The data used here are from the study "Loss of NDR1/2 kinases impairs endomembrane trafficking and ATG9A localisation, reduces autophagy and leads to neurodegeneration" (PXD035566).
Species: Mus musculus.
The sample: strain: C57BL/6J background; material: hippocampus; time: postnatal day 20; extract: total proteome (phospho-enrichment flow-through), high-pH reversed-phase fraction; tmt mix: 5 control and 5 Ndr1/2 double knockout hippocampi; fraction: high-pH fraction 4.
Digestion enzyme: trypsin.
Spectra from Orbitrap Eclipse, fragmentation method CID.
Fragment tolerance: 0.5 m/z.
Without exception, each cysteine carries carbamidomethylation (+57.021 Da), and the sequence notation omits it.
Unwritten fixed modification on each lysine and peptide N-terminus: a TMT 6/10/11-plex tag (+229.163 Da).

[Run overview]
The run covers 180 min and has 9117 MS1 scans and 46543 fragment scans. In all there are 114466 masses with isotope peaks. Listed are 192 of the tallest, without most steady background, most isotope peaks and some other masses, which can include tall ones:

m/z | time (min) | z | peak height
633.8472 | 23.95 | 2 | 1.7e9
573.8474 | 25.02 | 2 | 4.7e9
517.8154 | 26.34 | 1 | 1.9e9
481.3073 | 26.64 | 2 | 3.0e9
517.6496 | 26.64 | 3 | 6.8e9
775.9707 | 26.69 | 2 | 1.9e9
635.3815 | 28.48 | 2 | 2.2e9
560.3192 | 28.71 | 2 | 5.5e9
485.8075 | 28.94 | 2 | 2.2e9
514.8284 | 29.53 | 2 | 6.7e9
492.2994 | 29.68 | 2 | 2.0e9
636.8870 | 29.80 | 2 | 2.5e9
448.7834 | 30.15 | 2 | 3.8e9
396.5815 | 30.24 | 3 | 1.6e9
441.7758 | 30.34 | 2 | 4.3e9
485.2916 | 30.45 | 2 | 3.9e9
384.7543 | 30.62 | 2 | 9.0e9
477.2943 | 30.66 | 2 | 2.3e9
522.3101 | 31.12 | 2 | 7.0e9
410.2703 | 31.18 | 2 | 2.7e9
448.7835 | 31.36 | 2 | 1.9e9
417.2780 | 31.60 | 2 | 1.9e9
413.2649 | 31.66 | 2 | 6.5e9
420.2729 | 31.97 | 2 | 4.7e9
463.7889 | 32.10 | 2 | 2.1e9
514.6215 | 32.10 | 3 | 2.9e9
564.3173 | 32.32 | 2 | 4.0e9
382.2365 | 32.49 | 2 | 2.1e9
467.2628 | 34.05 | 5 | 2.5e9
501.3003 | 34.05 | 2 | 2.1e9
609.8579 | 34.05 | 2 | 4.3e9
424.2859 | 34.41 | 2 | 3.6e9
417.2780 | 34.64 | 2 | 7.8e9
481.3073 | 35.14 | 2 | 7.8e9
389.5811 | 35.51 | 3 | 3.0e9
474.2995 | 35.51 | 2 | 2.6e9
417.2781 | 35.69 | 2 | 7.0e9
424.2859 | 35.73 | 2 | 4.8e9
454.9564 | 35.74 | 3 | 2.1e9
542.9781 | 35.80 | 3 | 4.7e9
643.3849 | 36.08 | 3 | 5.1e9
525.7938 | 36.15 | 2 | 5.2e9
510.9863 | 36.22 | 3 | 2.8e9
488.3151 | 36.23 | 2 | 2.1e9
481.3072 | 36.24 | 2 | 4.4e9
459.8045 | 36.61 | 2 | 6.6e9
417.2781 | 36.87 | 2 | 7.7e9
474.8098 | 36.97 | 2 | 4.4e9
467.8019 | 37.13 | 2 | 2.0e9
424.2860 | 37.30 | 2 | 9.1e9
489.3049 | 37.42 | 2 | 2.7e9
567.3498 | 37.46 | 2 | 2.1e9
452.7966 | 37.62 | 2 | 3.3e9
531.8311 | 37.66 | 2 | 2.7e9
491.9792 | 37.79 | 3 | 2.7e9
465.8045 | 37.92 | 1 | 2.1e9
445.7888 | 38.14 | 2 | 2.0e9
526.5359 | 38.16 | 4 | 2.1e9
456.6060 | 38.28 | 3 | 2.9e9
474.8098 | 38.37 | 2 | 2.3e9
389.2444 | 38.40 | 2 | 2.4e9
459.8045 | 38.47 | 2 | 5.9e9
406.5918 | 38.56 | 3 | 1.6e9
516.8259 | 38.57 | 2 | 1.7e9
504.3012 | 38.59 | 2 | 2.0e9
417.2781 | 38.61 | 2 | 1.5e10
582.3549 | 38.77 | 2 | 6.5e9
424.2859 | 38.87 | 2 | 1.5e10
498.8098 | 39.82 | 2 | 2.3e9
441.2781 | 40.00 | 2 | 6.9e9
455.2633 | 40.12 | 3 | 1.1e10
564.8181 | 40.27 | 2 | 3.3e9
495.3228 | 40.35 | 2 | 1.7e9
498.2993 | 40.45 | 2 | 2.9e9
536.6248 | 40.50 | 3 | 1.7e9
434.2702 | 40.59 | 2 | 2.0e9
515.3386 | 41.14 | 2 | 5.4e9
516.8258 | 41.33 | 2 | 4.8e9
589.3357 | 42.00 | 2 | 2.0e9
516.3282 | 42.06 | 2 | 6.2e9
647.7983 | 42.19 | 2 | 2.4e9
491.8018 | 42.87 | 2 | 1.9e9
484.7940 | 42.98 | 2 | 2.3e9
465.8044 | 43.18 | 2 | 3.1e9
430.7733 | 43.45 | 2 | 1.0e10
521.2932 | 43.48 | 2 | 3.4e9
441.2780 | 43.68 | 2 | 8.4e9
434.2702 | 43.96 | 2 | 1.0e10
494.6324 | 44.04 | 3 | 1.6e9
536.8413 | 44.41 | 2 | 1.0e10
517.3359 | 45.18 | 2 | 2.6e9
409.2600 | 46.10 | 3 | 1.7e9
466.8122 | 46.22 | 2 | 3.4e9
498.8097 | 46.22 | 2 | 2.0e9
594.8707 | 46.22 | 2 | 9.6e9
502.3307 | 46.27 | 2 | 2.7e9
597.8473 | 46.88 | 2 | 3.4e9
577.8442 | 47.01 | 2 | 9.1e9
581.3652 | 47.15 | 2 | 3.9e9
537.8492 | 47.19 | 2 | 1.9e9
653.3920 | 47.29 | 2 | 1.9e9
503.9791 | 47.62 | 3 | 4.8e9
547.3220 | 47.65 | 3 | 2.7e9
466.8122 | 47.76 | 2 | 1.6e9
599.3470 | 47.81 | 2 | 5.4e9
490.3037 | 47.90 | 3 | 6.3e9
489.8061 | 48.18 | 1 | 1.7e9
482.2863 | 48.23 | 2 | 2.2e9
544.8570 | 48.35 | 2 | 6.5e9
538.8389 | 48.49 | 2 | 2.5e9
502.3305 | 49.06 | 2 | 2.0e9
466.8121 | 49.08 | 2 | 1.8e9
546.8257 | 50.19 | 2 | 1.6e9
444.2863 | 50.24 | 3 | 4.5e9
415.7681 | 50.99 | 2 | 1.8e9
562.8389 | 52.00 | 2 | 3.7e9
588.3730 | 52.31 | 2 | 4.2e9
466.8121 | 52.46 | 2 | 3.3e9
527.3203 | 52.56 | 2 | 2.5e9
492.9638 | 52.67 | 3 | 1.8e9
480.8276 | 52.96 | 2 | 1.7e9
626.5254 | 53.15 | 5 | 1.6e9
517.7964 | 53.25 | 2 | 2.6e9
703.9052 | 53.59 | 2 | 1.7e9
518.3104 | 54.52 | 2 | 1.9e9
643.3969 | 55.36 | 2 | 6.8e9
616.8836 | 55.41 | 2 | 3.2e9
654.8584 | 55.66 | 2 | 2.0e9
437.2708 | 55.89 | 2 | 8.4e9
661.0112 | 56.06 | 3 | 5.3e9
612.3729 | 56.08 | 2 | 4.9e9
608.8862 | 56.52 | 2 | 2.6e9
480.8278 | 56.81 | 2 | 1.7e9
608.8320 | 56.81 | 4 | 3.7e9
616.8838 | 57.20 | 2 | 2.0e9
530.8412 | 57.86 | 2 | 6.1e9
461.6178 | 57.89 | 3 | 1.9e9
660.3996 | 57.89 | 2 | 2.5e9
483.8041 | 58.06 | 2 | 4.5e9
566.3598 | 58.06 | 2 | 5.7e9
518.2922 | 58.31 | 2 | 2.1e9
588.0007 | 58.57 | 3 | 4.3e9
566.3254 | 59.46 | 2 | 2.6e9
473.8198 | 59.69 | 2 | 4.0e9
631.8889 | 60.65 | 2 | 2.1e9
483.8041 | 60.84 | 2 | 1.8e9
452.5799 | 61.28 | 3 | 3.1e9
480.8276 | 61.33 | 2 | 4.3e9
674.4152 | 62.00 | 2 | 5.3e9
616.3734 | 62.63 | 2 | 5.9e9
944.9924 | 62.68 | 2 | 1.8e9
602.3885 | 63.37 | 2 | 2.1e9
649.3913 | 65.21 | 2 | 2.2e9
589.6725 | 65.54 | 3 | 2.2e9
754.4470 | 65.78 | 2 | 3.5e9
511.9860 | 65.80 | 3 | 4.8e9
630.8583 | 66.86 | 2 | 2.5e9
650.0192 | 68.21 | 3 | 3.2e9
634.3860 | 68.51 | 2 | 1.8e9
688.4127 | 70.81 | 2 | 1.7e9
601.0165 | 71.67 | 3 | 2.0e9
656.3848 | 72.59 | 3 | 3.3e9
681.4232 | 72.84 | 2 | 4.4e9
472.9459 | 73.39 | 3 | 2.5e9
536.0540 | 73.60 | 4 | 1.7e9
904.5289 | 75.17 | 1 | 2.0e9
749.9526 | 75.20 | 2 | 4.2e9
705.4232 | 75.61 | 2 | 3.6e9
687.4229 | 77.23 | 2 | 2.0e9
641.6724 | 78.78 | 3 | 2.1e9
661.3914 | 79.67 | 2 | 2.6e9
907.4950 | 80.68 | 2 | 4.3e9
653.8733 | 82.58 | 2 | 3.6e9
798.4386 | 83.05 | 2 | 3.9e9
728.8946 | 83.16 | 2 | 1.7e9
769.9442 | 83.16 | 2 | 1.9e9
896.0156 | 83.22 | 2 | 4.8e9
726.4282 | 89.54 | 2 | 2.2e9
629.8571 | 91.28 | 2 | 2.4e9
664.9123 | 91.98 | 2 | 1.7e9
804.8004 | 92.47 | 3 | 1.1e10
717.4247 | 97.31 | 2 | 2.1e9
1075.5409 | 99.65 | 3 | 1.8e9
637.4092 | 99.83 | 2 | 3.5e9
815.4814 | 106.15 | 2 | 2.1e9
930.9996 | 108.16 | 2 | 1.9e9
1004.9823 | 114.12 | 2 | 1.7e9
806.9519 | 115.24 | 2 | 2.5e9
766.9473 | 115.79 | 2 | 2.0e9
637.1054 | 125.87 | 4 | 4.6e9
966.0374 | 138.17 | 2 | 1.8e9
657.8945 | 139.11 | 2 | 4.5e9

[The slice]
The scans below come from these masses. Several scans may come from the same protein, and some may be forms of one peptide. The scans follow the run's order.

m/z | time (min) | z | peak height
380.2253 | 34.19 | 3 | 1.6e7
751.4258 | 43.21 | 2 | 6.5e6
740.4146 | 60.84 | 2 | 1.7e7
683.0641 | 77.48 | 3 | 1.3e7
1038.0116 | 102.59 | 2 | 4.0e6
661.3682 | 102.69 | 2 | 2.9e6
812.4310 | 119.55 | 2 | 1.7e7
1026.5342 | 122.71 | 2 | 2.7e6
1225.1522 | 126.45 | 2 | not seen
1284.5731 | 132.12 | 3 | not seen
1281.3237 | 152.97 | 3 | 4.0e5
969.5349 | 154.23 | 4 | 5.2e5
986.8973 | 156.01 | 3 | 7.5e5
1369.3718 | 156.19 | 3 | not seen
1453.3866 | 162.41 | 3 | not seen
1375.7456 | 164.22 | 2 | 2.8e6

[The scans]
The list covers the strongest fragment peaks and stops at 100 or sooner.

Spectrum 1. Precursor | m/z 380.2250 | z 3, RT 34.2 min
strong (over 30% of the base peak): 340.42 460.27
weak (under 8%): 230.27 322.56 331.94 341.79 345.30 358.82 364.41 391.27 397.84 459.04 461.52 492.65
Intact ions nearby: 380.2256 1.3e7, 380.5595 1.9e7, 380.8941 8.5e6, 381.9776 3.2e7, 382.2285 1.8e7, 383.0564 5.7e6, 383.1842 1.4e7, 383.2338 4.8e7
Labelled peaks: no ion series assigned
First choice: unassigned

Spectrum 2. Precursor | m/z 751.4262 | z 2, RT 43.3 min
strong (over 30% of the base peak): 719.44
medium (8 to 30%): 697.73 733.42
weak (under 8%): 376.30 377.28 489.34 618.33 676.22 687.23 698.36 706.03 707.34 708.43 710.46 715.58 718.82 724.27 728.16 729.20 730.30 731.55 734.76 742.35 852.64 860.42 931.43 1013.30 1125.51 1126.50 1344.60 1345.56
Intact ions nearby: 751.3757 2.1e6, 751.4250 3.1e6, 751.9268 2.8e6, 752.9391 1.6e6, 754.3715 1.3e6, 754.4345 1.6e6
Labelled peaks: 376.30 (y1 +K), 489.34 (y2 +I), 618.33 (y3 +E), 1126.50 (b8), 730.30 (y4-NH3), 742.35 (precursor-H2O 2+)
First choice: M[Oxidation]GHALEEIK
Assignment confidence: high, 90%
Source protein: KH domain-containing, RNA-binding, signal transduction-associated protein 3 (Khdrbs3, Q9R226)

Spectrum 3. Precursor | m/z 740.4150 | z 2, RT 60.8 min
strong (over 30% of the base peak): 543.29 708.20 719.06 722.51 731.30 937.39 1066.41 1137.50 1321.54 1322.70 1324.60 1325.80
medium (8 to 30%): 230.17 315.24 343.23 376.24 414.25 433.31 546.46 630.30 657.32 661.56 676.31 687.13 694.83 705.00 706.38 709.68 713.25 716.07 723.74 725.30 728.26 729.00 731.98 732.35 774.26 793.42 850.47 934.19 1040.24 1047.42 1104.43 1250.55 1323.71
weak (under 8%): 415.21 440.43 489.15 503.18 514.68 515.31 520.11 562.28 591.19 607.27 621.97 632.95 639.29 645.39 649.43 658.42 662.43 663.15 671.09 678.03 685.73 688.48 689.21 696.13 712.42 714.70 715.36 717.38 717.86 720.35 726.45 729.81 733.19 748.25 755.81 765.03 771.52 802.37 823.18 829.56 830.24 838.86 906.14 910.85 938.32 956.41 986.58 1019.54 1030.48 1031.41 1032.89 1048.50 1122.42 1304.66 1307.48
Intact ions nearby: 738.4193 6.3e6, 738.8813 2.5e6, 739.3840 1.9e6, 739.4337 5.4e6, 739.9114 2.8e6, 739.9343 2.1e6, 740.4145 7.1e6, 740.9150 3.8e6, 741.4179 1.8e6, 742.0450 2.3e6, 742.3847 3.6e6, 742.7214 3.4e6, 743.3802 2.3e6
Labelled peaks: 376.24 (y1 +K), 433.31 (y2 +G), 546.46 (y3 +L), 706.38 (y4 +C), 793.42 (y5 +S), 850.47 (y6 +G), 937.39 (y7 +S), 1066.41 (y8 +E), 1137.50 (y9 +A), 343.23 (b1 +L), 414.25 (b2 +A), 543.29 (b3 +E), 630.30 (b4 +S), 774.26 (b6 +GS), 1047.42 (b8 +CL), 1104.43 (b9 +G), 315.24 (a1), 515.31 (a3), 1019.54 (a8), 731.30 (precursor-H2O 2+), 938.32 (y7 M+1)
First choice: LAESGSCLGK
Assignment confidence: very high, 99%
Source protein: FAD synthase (Flad1, Q8R123)

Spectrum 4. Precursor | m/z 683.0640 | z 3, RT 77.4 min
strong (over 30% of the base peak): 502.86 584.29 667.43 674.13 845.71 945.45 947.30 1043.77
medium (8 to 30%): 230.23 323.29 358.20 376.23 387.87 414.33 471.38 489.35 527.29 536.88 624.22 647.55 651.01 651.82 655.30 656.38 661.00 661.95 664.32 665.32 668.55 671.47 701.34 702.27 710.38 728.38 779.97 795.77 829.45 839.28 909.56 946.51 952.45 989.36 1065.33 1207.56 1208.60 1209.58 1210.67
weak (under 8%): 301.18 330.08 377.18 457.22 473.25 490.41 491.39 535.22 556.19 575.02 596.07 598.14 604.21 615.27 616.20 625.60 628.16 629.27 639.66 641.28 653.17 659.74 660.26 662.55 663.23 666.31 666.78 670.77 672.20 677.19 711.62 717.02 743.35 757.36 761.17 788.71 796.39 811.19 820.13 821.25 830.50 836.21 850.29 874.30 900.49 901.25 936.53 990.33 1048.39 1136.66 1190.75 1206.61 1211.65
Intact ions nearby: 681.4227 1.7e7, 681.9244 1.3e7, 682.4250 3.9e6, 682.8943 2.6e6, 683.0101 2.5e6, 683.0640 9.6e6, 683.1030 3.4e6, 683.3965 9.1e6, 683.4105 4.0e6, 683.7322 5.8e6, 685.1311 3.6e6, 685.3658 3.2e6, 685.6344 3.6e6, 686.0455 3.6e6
Labelled peaks: 376.23 (y1 +K), 489.35 (y2 +L), 323.29 (y3 2+ +R), 387.87 (y4 2+ +E), 502.86 (y6 2+ +TE), 717.02 (y10 2+), 795.77 (y12 2+ +SA), 845.71 (y13 2+ +V), 358.20 (b1 +Q), 457.22 (b2 +V), 615.27 (b4 +SA), 728.38 (b5 +L), 829.45 (b6 +T), 1043.77 (b8 +VD), 779.97 (b12 2+), 471.38 (y2-H2O), 527.29 (b3-NH3), 710.38 (b5-H2O), 377.18 (y1 M+1), 490.41 (y2 M+1), 830.50 (b6 M+1)
First choice: QVSALTVDTEERLK
Assignment confidence: very high, 99%
Source protein: Eukaryotic translation initiation factor 4 gamma 3 (Eif4g3, Q80XI3)

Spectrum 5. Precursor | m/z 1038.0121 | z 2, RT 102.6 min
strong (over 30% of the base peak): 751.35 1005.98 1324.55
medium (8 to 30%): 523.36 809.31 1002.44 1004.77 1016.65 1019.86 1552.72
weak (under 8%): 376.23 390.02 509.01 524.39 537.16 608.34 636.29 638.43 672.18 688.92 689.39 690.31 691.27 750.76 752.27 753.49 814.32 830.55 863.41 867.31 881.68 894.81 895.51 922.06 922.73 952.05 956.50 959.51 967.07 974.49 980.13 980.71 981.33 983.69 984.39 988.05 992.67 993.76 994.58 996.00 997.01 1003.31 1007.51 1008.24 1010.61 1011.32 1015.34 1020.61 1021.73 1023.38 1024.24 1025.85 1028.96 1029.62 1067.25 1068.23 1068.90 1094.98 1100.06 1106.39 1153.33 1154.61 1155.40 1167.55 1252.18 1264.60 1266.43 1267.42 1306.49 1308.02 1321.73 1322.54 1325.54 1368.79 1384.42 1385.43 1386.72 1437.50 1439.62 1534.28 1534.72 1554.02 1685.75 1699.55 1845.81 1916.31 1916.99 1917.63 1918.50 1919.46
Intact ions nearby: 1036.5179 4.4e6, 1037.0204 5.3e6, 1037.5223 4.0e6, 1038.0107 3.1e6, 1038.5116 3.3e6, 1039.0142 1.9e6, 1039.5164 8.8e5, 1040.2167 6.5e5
Labelled peaks: 376.23 (y1 +K), 523.36 (y2 +F), 809.31 (y5 +GND), 1324.55 (y10), 1439.62 (y11 +D), 1685.75 (y13 +FV), 390.02 (b1 +C), 537.16 (b2 +F), 636.29 (b3 +V), 751.35 (b4 +D), 1153.33 (b8), 1266.43 (b9 +I), 1552.72 (b12 +GND), 1028.96 (precursor-H2O 2+), 524.39 (y2 M+1), 1267.42 (b9 M+1), 1325.54 (y10 M+1)
First choice: CFVDGSEEIGNDFK
Assignment confidence: very high, 99%
Source protein: Coxsackievirus and adenovirus receptor homolog (Cxadr, P97792)

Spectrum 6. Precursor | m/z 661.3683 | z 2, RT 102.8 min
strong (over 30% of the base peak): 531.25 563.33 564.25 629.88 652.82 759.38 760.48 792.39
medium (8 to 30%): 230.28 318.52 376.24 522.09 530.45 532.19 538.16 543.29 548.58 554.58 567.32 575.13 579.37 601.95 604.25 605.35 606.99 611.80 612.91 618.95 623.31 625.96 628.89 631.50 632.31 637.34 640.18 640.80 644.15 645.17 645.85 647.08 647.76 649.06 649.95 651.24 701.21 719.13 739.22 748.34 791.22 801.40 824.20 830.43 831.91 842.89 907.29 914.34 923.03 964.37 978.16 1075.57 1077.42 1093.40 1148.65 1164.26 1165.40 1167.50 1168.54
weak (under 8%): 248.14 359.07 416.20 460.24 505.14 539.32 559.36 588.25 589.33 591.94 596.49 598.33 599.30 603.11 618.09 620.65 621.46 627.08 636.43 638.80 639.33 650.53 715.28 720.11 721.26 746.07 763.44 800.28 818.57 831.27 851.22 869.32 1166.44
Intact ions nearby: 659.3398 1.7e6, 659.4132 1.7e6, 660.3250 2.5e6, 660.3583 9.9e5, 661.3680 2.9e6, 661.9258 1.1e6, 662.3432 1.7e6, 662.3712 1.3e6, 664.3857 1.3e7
Labelled peaks: 563.33 (y5), 416.20 (b2 +SV), 531.25 (b3 +D), 759.38 (b5 +LD), 830.43 (b6 +A), 831.27 (b6 M+1)
First choice: SVDLDAFVAR
Assignment confidence: very high, 98%
Source protein: CD2-associated protein (Cd2ap, Q9JLQ0)

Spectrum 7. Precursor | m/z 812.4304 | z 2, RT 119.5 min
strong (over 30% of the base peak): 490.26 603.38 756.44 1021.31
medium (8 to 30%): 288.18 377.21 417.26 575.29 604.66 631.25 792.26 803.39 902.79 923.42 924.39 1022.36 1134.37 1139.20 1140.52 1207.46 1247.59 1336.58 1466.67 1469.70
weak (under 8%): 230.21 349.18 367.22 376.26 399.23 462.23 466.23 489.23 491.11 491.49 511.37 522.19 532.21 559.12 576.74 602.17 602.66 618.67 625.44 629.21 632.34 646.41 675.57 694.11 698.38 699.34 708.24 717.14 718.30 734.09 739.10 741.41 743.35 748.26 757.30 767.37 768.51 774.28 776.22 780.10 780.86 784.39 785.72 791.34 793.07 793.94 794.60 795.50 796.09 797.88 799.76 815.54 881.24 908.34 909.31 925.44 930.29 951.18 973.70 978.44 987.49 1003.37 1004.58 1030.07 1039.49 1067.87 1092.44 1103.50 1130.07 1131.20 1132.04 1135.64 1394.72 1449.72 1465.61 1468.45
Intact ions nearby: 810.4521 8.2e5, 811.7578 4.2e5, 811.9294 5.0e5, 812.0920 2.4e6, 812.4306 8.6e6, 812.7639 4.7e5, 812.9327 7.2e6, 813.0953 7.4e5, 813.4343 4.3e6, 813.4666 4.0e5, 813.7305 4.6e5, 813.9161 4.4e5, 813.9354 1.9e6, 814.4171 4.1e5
Labelled peaks: 288.18 (y2 +IR), 417.26 (y3 +E), 532.21 (y4 +D), 924.39 (y7 +DYN), 1021.31 (y8 +P), 511.37 (y8 2+), 1134.37 (y9 +I), 1247.59 (y10 +L), 377.21 (b1 +F), 490.26 (b2 +L), 603.38 (b3 +I), 815.54 (b5 +PD), 978.44 (b6 +Y), 1092.44 (b7 +N), 1207.46 (b8 +D), 1336.58 (b9 +E), 1449.72 (b10 +I), 399.23 (y3-H2O), 629.21 (y5-NH3), 791.34 (y6-H2O), 792.26 (y6-NH3), 349.18 (a1), 462.23 (a2), 575.29 (a3), 803.39 (precursor-H2O 2+), 491.11 (b2 M+1), 793.07 (y6-NH3 M+1), 925.44 (y7 M+1), 1022.36 (y8 M+1)
First choice: FLIPDYNDEIR
Assignment confidence: very high, 99%
Source protein: KH domain-containing, RNA-binding, signal transduction-associated protein 3 (Khdrbs3, Q9R226)

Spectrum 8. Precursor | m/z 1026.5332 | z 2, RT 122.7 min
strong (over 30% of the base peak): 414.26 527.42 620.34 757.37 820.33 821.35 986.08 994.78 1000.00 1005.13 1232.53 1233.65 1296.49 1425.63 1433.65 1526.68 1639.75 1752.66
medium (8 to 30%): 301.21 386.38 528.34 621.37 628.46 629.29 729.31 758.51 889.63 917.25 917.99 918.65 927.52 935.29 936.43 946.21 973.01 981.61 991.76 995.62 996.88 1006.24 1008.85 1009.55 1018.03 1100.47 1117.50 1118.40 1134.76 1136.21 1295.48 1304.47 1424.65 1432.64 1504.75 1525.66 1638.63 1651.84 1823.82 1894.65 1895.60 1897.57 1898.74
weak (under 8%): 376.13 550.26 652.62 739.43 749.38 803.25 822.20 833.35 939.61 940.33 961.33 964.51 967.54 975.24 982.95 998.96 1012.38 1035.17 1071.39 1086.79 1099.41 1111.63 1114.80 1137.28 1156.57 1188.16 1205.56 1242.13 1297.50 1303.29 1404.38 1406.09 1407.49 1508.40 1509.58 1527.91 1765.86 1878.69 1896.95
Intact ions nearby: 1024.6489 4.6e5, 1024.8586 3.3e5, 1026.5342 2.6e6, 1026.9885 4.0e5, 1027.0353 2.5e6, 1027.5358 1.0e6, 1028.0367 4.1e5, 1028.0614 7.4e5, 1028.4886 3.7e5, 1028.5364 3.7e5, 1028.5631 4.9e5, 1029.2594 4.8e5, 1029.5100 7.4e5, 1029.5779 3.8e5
Labelled peaks: 620.34 (y5), 749.38 (y6 +E), 820.33 (y7 +A), 935.29 (y8 +D), 1295.48 (y11 +CTV), 1424.65 (y12 +E), 1525.66 (y13 +T), 1638.63 (y14 +L), 301.21 (b1 +A), 414.26 (b2 +L), 527.42 (b3 +L), 628.46 (b4 +T), 757.37 (b5 +E), 1232.53 (b9), 1432.64 (b11 +AE), 803.25 (y7-NH3), 1118.40 (y10-NH3), 1407.49 (y12-NH3), 739.43 (b5-H2O), 1099.41 (b8-H2O), 386.38 (a2), 729.31 (a5), 1117.50 (b8 or y10-H2O), 528.34 (b3 M+1), 621.37 (y5 M+1), 758.51 (b5 M+1)
First choice: ALLTECTVDAEAFNLR
Assignment confidence: very high, 99%
Source protein: Rabankyrin-5 (Ankfy1, Q810B6)

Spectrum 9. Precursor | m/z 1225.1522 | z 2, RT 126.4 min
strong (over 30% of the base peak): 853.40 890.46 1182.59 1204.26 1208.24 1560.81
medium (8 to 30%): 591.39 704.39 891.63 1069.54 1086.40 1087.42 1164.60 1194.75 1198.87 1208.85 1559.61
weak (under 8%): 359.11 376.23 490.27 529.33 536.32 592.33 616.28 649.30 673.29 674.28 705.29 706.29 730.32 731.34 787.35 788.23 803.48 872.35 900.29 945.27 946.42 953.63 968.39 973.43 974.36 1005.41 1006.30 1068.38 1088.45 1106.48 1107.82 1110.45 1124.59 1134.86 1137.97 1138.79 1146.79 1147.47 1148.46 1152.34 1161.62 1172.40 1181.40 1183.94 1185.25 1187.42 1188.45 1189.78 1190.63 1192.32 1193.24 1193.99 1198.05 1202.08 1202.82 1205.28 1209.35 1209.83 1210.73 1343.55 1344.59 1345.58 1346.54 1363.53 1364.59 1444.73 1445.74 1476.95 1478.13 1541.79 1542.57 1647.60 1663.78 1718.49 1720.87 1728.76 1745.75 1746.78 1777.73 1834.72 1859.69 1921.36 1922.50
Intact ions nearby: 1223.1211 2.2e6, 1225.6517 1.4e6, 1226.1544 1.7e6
Labelled peaks: 376.23 (y1 +K), 490.27 (y2 +N), 591.39 (y3 +T), 704.39 (y4 +L), 803.48 (y5 +V), 890.46 (y6 +S), 1005.41 (y7 +D), 1106.48 (y8 +T), 1363.53 (y10 +EQ), 529.33 (b3 +EGL), 616.28 (b4 +S), 673.29 (b5 +G), 730.32 (b6 +G), 787.35 (b7 +G), 973.43 (b8 +W), 1086.40 (b9 +L), 1343.55 (b11 +EQ), 1444.73 (b12 +T), 1559.61 (b13 +D), 1745.75 (b15 +SV), 1068.38 (b9-H2O), 1069.54 (b9-NH3), 1541.79 (b13-H2O), 1728.76 (b15-NH3), 592.33 (y3 M+1), 705.29 (y4 M+1), 788.23 (b7 M+1), 891.63 (y6 M+1), 1445.74 (b12 M+1)
First choice: EGLSGGGWLEQTDSVLTNK
Assignment confidence: very high, 99%
Source protein: WD repeat and FYVE domain-containing protein 3 (Wdfy3, Q6VNB8)

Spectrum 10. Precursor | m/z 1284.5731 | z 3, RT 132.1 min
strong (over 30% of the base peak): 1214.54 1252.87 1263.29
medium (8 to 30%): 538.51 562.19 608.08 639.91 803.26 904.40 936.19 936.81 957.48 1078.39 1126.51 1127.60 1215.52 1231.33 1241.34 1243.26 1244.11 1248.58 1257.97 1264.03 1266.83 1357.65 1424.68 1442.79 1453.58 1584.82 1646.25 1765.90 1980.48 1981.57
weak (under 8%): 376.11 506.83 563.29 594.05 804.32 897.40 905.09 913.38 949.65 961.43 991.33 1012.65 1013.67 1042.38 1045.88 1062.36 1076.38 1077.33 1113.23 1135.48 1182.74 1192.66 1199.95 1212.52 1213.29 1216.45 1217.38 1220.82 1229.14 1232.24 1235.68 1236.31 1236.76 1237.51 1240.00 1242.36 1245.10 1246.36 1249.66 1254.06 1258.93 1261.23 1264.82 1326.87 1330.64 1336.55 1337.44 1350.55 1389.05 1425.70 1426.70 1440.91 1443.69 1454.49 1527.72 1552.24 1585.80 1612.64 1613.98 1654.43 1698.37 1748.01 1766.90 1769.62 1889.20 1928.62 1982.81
Labelled peaks: 376.11 (y1 +K), 562.19 (y2 +W), 1078.39 (y6), 1135.48 (y7 +G), 1453.58 (y10 +GCT), 1584.82 (y11 +M), 1552.24 (y25 2+), 961.43 (b6), 1076.38 (b7 +D), 538.51 (b7 2+), 639.91 (b9 2+ +SD), 936.81 (b14 2+), 1928.62 (b15 +G), 1199.95 (b19 2+), 563.29 (y2 M+1), 1077.33 (b7 M+1), 1454.49 (y10 M+1), 1585.80 (y11 M+1)
First choice: M[Oxidation]RSEPDDSDPFSFDGPEIMGCTGCQIDWK
Assignment confidence: high, 90%
Source protein: Nucleosome assembly protein 1-like 1 (Nap1l1, P28656)

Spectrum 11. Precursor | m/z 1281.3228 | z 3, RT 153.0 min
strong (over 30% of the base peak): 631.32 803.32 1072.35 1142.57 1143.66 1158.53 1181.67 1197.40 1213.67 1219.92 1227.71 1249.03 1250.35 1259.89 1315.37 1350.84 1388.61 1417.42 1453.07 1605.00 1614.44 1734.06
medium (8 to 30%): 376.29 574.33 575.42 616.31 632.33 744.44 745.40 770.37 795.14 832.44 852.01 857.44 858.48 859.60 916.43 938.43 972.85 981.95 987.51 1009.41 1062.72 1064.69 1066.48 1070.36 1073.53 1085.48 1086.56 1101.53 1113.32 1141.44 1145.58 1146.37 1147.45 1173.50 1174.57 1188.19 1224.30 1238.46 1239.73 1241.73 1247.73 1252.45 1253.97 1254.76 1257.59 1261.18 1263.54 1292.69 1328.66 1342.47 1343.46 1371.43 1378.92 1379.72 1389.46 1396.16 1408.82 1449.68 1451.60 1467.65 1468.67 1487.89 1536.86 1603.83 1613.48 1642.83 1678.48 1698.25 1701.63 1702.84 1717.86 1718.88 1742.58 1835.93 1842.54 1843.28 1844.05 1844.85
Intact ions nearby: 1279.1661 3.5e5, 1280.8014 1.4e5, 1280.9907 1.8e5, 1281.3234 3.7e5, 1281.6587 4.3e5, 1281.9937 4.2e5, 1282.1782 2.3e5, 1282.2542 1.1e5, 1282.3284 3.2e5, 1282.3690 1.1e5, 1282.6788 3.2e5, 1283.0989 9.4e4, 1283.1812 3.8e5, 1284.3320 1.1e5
Labelled peaks: 376.29 (y1 +K), 1213.67 (y8), 1328.66 (y9 +D), 981.95 (y14 2+), 1197.40 (y18 2+), 1261.18 (y19 2+ +Q), 1388.61 (y22 2+ +PGT), 1417.42 (y23 2+ +G), 1453.07 (y24 2+ +A), 1536.86 (y26 2+ +PA), 1642.83 (y29 2+ +GPG), 1742.58 (y31 2+ +EA), 616.31 (b4), 770.37 (b6 +PG), 938.43 (b8 +PA), 1009.41 (b9 +A), 1066.48 (b10 +G), 1449.68 (b14), 1257.59 (b23 2+), 1315.37 (b24 2+ +D), 1734.06 (b31 2+), 1145.58 (b11-H2O), 1603.83 (b16 or b29 2+)
First choice: EEAGPGPAAGPGTQPGLYSYIRDDLFTSEIFK
Assignment confidence: very high, 99%
Source protein: tRNA (uracil-5-)-methyltransferase homolog A (Trmt2a, Q8BNV1)

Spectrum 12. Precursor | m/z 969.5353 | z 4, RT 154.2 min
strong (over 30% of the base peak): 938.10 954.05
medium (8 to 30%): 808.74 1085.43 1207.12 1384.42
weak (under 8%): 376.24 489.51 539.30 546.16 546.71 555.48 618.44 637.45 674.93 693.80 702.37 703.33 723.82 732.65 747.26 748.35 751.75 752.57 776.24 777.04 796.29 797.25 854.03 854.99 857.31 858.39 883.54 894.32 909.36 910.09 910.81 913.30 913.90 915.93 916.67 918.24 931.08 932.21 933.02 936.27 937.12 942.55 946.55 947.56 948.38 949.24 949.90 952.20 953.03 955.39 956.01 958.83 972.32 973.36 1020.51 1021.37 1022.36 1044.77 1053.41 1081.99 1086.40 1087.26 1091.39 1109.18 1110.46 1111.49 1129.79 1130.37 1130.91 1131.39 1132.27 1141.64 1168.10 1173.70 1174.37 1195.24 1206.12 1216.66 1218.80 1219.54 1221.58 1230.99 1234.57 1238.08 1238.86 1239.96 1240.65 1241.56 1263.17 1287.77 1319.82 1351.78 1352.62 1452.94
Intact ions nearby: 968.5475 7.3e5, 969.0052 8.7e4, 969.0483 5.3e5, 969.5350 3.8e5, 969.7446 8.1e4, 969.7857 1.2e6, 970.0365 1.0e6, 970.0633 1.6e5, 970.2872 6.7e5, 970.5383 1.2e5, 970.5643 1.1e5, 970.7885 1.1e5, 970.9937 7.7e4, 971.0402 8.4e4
Labelled peaks: 376.24 (y1 +K), 489.51 (y2 +L), 1238.86 (y8), 1351.78 (y9 +L), 1130.91 (y17 2+), 808.74 (b12 2+), 1085.43 (b17 2+), 1206.12 (b19 2+ +LE)
First choice: ENTVGM[Oxidation]LRQEVLPLTLELEILEHPQEELK
Assignment confidence: very high, 99%
Source protein: Eukaryotic translation initiation factor 4 gamma 3 (Eif4g3, Q80XI3)

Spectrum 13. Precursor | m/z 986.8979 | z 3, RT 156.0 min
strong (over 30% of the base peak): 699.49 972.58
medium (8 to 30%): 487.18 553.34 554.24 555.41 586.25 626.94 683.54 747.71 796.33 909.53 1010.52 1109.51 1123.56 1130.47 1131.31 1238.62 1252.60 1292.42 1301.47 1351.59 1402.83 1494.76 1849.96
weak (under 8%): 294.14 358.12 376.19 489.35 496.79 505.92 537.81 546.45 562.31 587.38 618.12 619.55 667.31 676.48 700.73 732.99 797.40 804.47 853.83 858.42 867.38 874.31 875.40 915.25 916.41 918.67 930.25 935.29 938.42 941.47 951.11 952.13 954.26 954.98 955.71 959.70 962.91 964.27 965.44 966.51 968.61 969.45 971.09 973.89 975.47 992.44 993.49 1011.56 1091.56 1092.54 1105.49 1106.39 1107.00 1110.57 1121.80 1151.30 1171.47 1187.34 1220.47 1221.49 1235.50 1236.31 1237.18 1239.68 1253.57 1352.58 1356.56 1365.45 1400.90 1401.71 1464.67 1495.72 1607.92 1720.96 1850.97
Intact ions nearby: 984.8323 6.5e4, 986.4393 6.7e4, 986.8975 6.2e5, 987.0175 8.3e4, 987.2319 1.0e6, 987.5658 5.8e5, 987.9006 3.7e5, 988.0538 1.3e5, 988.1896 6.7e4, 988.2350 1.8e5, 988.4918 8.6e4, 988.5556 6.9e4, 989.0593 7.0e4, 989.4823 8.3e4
Relative to scan 12, the neutral mass is about 916.44 Da lighter. The peaks in common include that scan's y1, y2, y8, y9 and y17 2+. Shifted by that mass, divided by the ion's charge: scan 12's b17 2+ to 626.94 (b9 2+ here), b19 2+ to 747.71 (b11 2+ here).
Labelled peaks: 376.19 (y1 +K), 489.35 (y2 +L), 875.40 (y5 +QEE), 972.58 (y6 +P), 1109.51 (y7 +H), 1238.62 (y8 +E), 1351.59 (y9 +L), 1464.67 (y10 +I), 732.99 (y10 2+), 853.83 (y12 2+ +LE), 1130.47 (y17 2+), 1301.47 (y20 2+ +EVL), 358.12 (b1 +Q), 487.18 (b2 +E), 586.25 (b3 +V), 699.49 (b4 +L), 796.33 (b5 +P), 1010.52 (b7 +LT), 1123.56 (b8 +L), 1252.60 (b9 +E), 626.94 (b9 2+), 683.54 (b10 2+ +L), 1494.76 (b11 +E), 747.71 (b11 2+), 1607.92 (b12 +I), 804.47 (b12 2+), 1720.96 (b13 +L), 1849.96 (b14 +E), 858.42 (y5-NH3), 1091.56 (y7-H2O), 993.49 (b7-NH3), 909.53 (b6 or y13-H2O 2+), 1292.42 (b20 2+ or y20-H2O 2+), 587.38 (b3 M+1), 1011.56 (b7 M+1), 1110.57 (y7 M+1), 1239.68 (y8 M+1), 1253.57 (b9 M+1), 1352.58 (y9 M+1), 1495.72 (b11 M+1), 1850.97 (b14 M+1)
First choice: QEVLPLTLELEILEHPQEELK
Assignment confidence: very high, 99%
Source protein: Eukaryotic translation initiation factor 4 gamma 3 (Eif4g3, Q80XI3)

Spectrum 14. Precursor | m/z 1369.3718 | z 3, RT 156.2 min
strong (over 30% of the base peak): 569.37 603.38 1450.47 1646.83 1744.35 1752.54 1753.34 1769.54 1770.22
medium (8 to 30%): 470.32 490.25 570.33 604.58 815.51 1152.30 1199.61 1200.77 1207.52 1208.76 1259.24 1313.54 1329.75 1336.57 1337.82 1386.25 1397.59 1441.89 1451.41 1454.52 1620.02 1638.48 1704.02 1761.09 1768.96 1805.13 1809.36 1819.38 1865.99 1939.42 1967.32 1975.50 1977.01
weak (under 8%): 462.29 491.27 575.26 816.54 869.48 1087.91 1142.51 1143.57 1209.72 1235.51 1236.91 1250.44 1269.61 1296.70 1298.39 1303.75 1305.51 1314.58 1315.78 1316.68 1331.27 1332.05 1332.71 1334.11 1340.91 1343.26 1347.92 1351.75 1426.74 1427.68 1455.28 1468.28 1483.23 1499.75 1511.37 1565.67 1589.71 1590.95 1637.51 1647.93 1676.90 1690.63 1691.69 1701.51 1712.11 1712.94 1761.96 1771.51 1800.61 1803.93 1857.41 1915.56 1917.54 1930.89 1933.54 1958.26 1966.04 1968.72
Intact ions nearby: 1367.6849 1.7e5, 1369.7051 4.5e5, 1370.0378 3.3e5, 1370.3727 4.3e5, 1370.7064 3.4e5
Compared with scan 7, the neutral mass is about 2482.25 Da heavier. Shared peaks include scan 7's b2, b3, b5, b8 and b9. Shifted by that mass, divided by the ion's charge: scan 7's y8 2+ to 1752.54 (y31 2+ here).
Labelled peaks: 470.32 (y4), 569.37 (y5 +V), 869.48 (y8 +NAD), 1199.61 (y12), 1313.54 (y13 +N), 1426.74 (y14 +L), 1589.71 (y15 +Y), 1803.93 (y17 +LT), 1450.47 (y26 2+), 1704.02 (y30 2+), 1752.54 (y31 2+ +P), 1809.36 (y32 2+ +I), 490.25 (b2 +FL), 603.38 (b3 +I), 815.51 (b5 +PD), 1207.52 (b8 +YND), 1336.57 (b9 +E), 1152.30 (b17 2+), 1208.76 (b18 2+ +L), 1259.24 (b19 2+ +T), 1340.91 (b20 2+ +Y), 1397.59 (b21 2+ +L), 1454.52 (b22 2+ +N), 1511.37 (b24 2+ +GG), 1769.54 (b29 2+), 1819.38 (b30 2+ +V), 1296.70 (y13-NH3), 462.29 (a2), 491.27 (b2 M+1), 570.33 (y5 M+1), 816.54 (b5 M+1), 1200.77 (y12 M+1), 1314.58 (y13 M+1), 1427.68 (y14 M+1)
First choice: FLIPDYNDEIRQAQLQELTYLNGGSENADVPVVR
Assignment confidence: very high, 99%
Source protein: KH domain-containing, RNA-binding, signal transduction-associated protein 3 (Khdrbs3, Q9R226)

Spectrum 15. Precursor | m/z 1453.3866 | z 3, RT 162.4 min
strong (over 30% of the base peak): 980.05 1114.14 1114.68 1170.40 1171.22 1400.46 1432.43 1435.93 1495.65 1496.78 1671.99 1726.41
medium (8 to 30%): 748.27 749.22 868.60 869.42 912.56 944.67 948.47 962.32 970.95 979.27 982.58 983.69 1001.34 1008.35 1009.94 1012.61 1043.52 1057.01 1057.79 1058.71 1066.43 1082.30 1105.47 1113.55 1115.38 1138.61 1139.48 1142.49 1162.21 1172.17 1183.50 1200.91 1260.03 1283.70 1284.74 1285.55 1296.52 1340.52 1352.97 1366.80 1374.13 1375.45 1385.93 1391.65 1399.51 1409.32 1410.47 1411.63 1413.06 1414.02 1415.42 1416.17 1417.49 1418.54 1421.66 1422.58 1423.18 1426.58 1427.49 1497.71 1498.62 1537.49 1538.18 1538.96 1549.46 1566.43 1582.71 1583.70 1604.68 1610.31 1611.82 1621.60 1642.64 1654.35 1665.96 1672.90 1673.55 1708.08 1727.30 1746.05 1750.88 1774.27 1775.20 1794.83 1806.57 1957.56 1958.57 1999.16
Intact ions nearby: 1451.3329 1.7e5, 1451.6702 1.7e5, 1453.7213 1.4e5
Labelled peaks: 869.42 (y5), 982.58 (y6 +I), 1283.70 (y9 +TSI), 1495.65 (y11 +PD), 1200.91 (y19 2+), 1057.79 (b17 2+), 1114.14 (b18 2+ +L), 1170.40 (b19 2+ +L), 1374.13 (b22 2+ +PFY), 1496.78 (y11 M+1)
First choice: NMQEPIALHEM[Oxidation]DTSN[Deamidated]GVLLPFYDPDTSIIYLCGK at M+1
Assignment confidence: very low, 35%
Other candidates: anything else - moderate, 65%
Source protein: Coronin-1C (Coro1c, Q9WUM4), if the peptide is right

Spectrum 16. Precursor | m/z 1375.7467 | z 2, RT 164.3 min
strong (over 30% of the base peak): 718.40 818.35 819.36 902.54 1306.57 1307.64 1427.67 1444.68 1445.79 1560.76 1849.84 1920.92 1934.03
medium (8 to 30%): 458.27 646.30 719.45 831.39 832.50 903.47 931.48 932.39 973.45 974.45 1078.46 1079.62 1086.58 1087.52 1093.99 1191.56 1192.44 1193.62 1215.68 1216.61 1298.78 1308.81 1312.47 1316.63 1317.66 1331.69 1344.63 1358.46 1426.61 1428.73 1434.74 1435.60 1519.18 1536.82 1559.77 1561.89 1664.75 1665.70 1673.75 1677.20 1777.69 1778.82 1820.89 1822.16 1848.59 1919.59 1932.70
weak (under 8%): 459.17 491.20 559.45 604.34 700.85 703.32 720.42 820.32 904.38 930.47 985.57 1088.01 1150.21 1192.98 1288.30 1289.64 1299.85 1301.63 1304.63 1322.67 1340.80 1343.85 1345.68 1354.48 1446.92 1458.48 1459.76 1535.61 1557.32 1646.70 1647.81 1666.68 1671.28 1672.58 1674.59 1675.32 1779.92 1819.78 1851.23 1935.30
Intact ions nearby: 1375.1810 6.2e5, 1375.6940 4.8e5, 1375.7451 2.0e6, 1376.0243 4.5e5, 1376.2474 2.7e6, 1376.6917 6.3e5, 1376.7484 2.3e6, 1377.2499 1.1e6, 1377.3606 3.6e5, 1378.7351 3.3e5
Labelled peaks: 491.20 (y2 +DK), 604.34 (y3 +L), 718.40 (y4 +N), 831.39 (y5 +I), 902.54 (y6 +A), 973.45 (y7 +A), 1086.58 (y8 +L), 1215.68 (y9 +E), 1316.63 (y10 +T), 1444.68 (y11 +Q), 1559.77 (y12 +D), 1819.78 (y14 +FL), 458.27 (b2 +LD), 646.30 (b4 +TS), 703.32 (b5 +G), 818.35 (b6 +D), 931.48 (b7 +L), 1078.46 (b8 +F), 1191.56 (b9 +L), 1306.57 (b10 +D), 1434.74 (b11 +Q), 1535.61 (b12 +T), 1664.75 (b13 +E), 1777.69 (b14 +L), 1427.67 (y11-NH3), 1646.70 (b13-H2O), 1647.81 (b13-NH3), 1820.89 (a15), 459.17 (b2 M+1), 719.45 (y4 M+1), 819.36 (b6 M+1), 832.50 (y5 M+1), 903.47 (y6 M+1), 932.39 (b7 M+1), 974.45 (y7 M+1), 1079.62 (b8 M+1), 1087.52 (y8 M+1), 1216.61 (y9 M+1), 1317.66 (y10 M+1), 1428.73 (y11-NH3 M+1), 1435.60 (b11 M+1)
First choice: LDTSGDLFLDQTELAAINLDK
Assignment confidence: very high, 99%
Source protein: Testican-2 (Spock2, Q9ER58)

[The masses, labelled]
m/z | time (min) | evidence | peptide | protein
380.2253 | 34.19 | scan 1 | unassigned | -
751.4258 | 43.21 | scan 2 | M[Oxidation]GHALEEIK | Khdrbs3
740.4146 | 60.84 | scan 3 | LAESGSCLGK | Flad1
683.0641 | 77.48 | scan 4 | QVSALTVDTEERLK | Eif4g3
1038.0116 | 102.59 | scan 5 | CFVDGSEEIGNDFK | Cxadr
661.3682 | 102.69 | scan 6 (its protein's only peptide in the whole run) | SVDLDAFVAR | Cd2ap (rests on one peptide)
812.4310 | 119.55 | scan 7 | FLIPDYNDEIR | Khdrbs3
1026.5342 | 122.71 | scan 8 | ALLTECTVDAEAFNLR | Ankfy1
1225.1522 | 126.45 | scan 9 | EGLSGGGWLEQTDSVLTNK | Wdfy3
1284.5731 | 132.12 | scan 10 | M[Oxidation]RSEPDDSDPFSFDGPEIMGCTGCQIDWK | Nap1l1
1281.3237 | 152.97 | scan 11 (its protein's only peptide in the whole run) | EEAGPGPAAGPGTQPGLYSYIRDDLFTSEIFK | Trmt2a (rests on one peptide)
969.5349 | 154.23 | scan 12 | ENTVGM[Oxidation]LRQEVLPLTLELEILEHPQEELK | Eif4g3
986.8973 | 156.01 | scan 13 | QEVLPLTLELEILEHPQEELK | Eif4g3
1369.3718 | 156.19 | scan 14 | FLIPDYNDEIRQAQLQELTYLNGGSENADVPVVR | Khdrbs3
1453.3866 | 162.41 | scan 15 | NMQEPIALHEM[Oxidation]DTSN[Deamidated]GVLLPFYDPDTSIIYLCGK at M+1 (only a guess) | Coro1c, if the peptide is right
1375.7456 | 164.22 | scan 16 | LDTSGDLFLDQTELAAINLDK | Spock2

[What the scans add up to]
- Scans 2, 7 and 14: 3 peptides of KH domain-containing, RNA-binding, signal transduction-associated protein 3 (Khdrbs3, Q9R226). These scans cover residues 144-152 and 154-187 of its 346 residues.
- Scans 4, 12 and 13: 3 peptides of Eukaryotic translation initiation factor 4 gamma 3 (Eif4g3, Q80XI3). These scans cover residues 367-395 and 771-784 of its 1579 residues.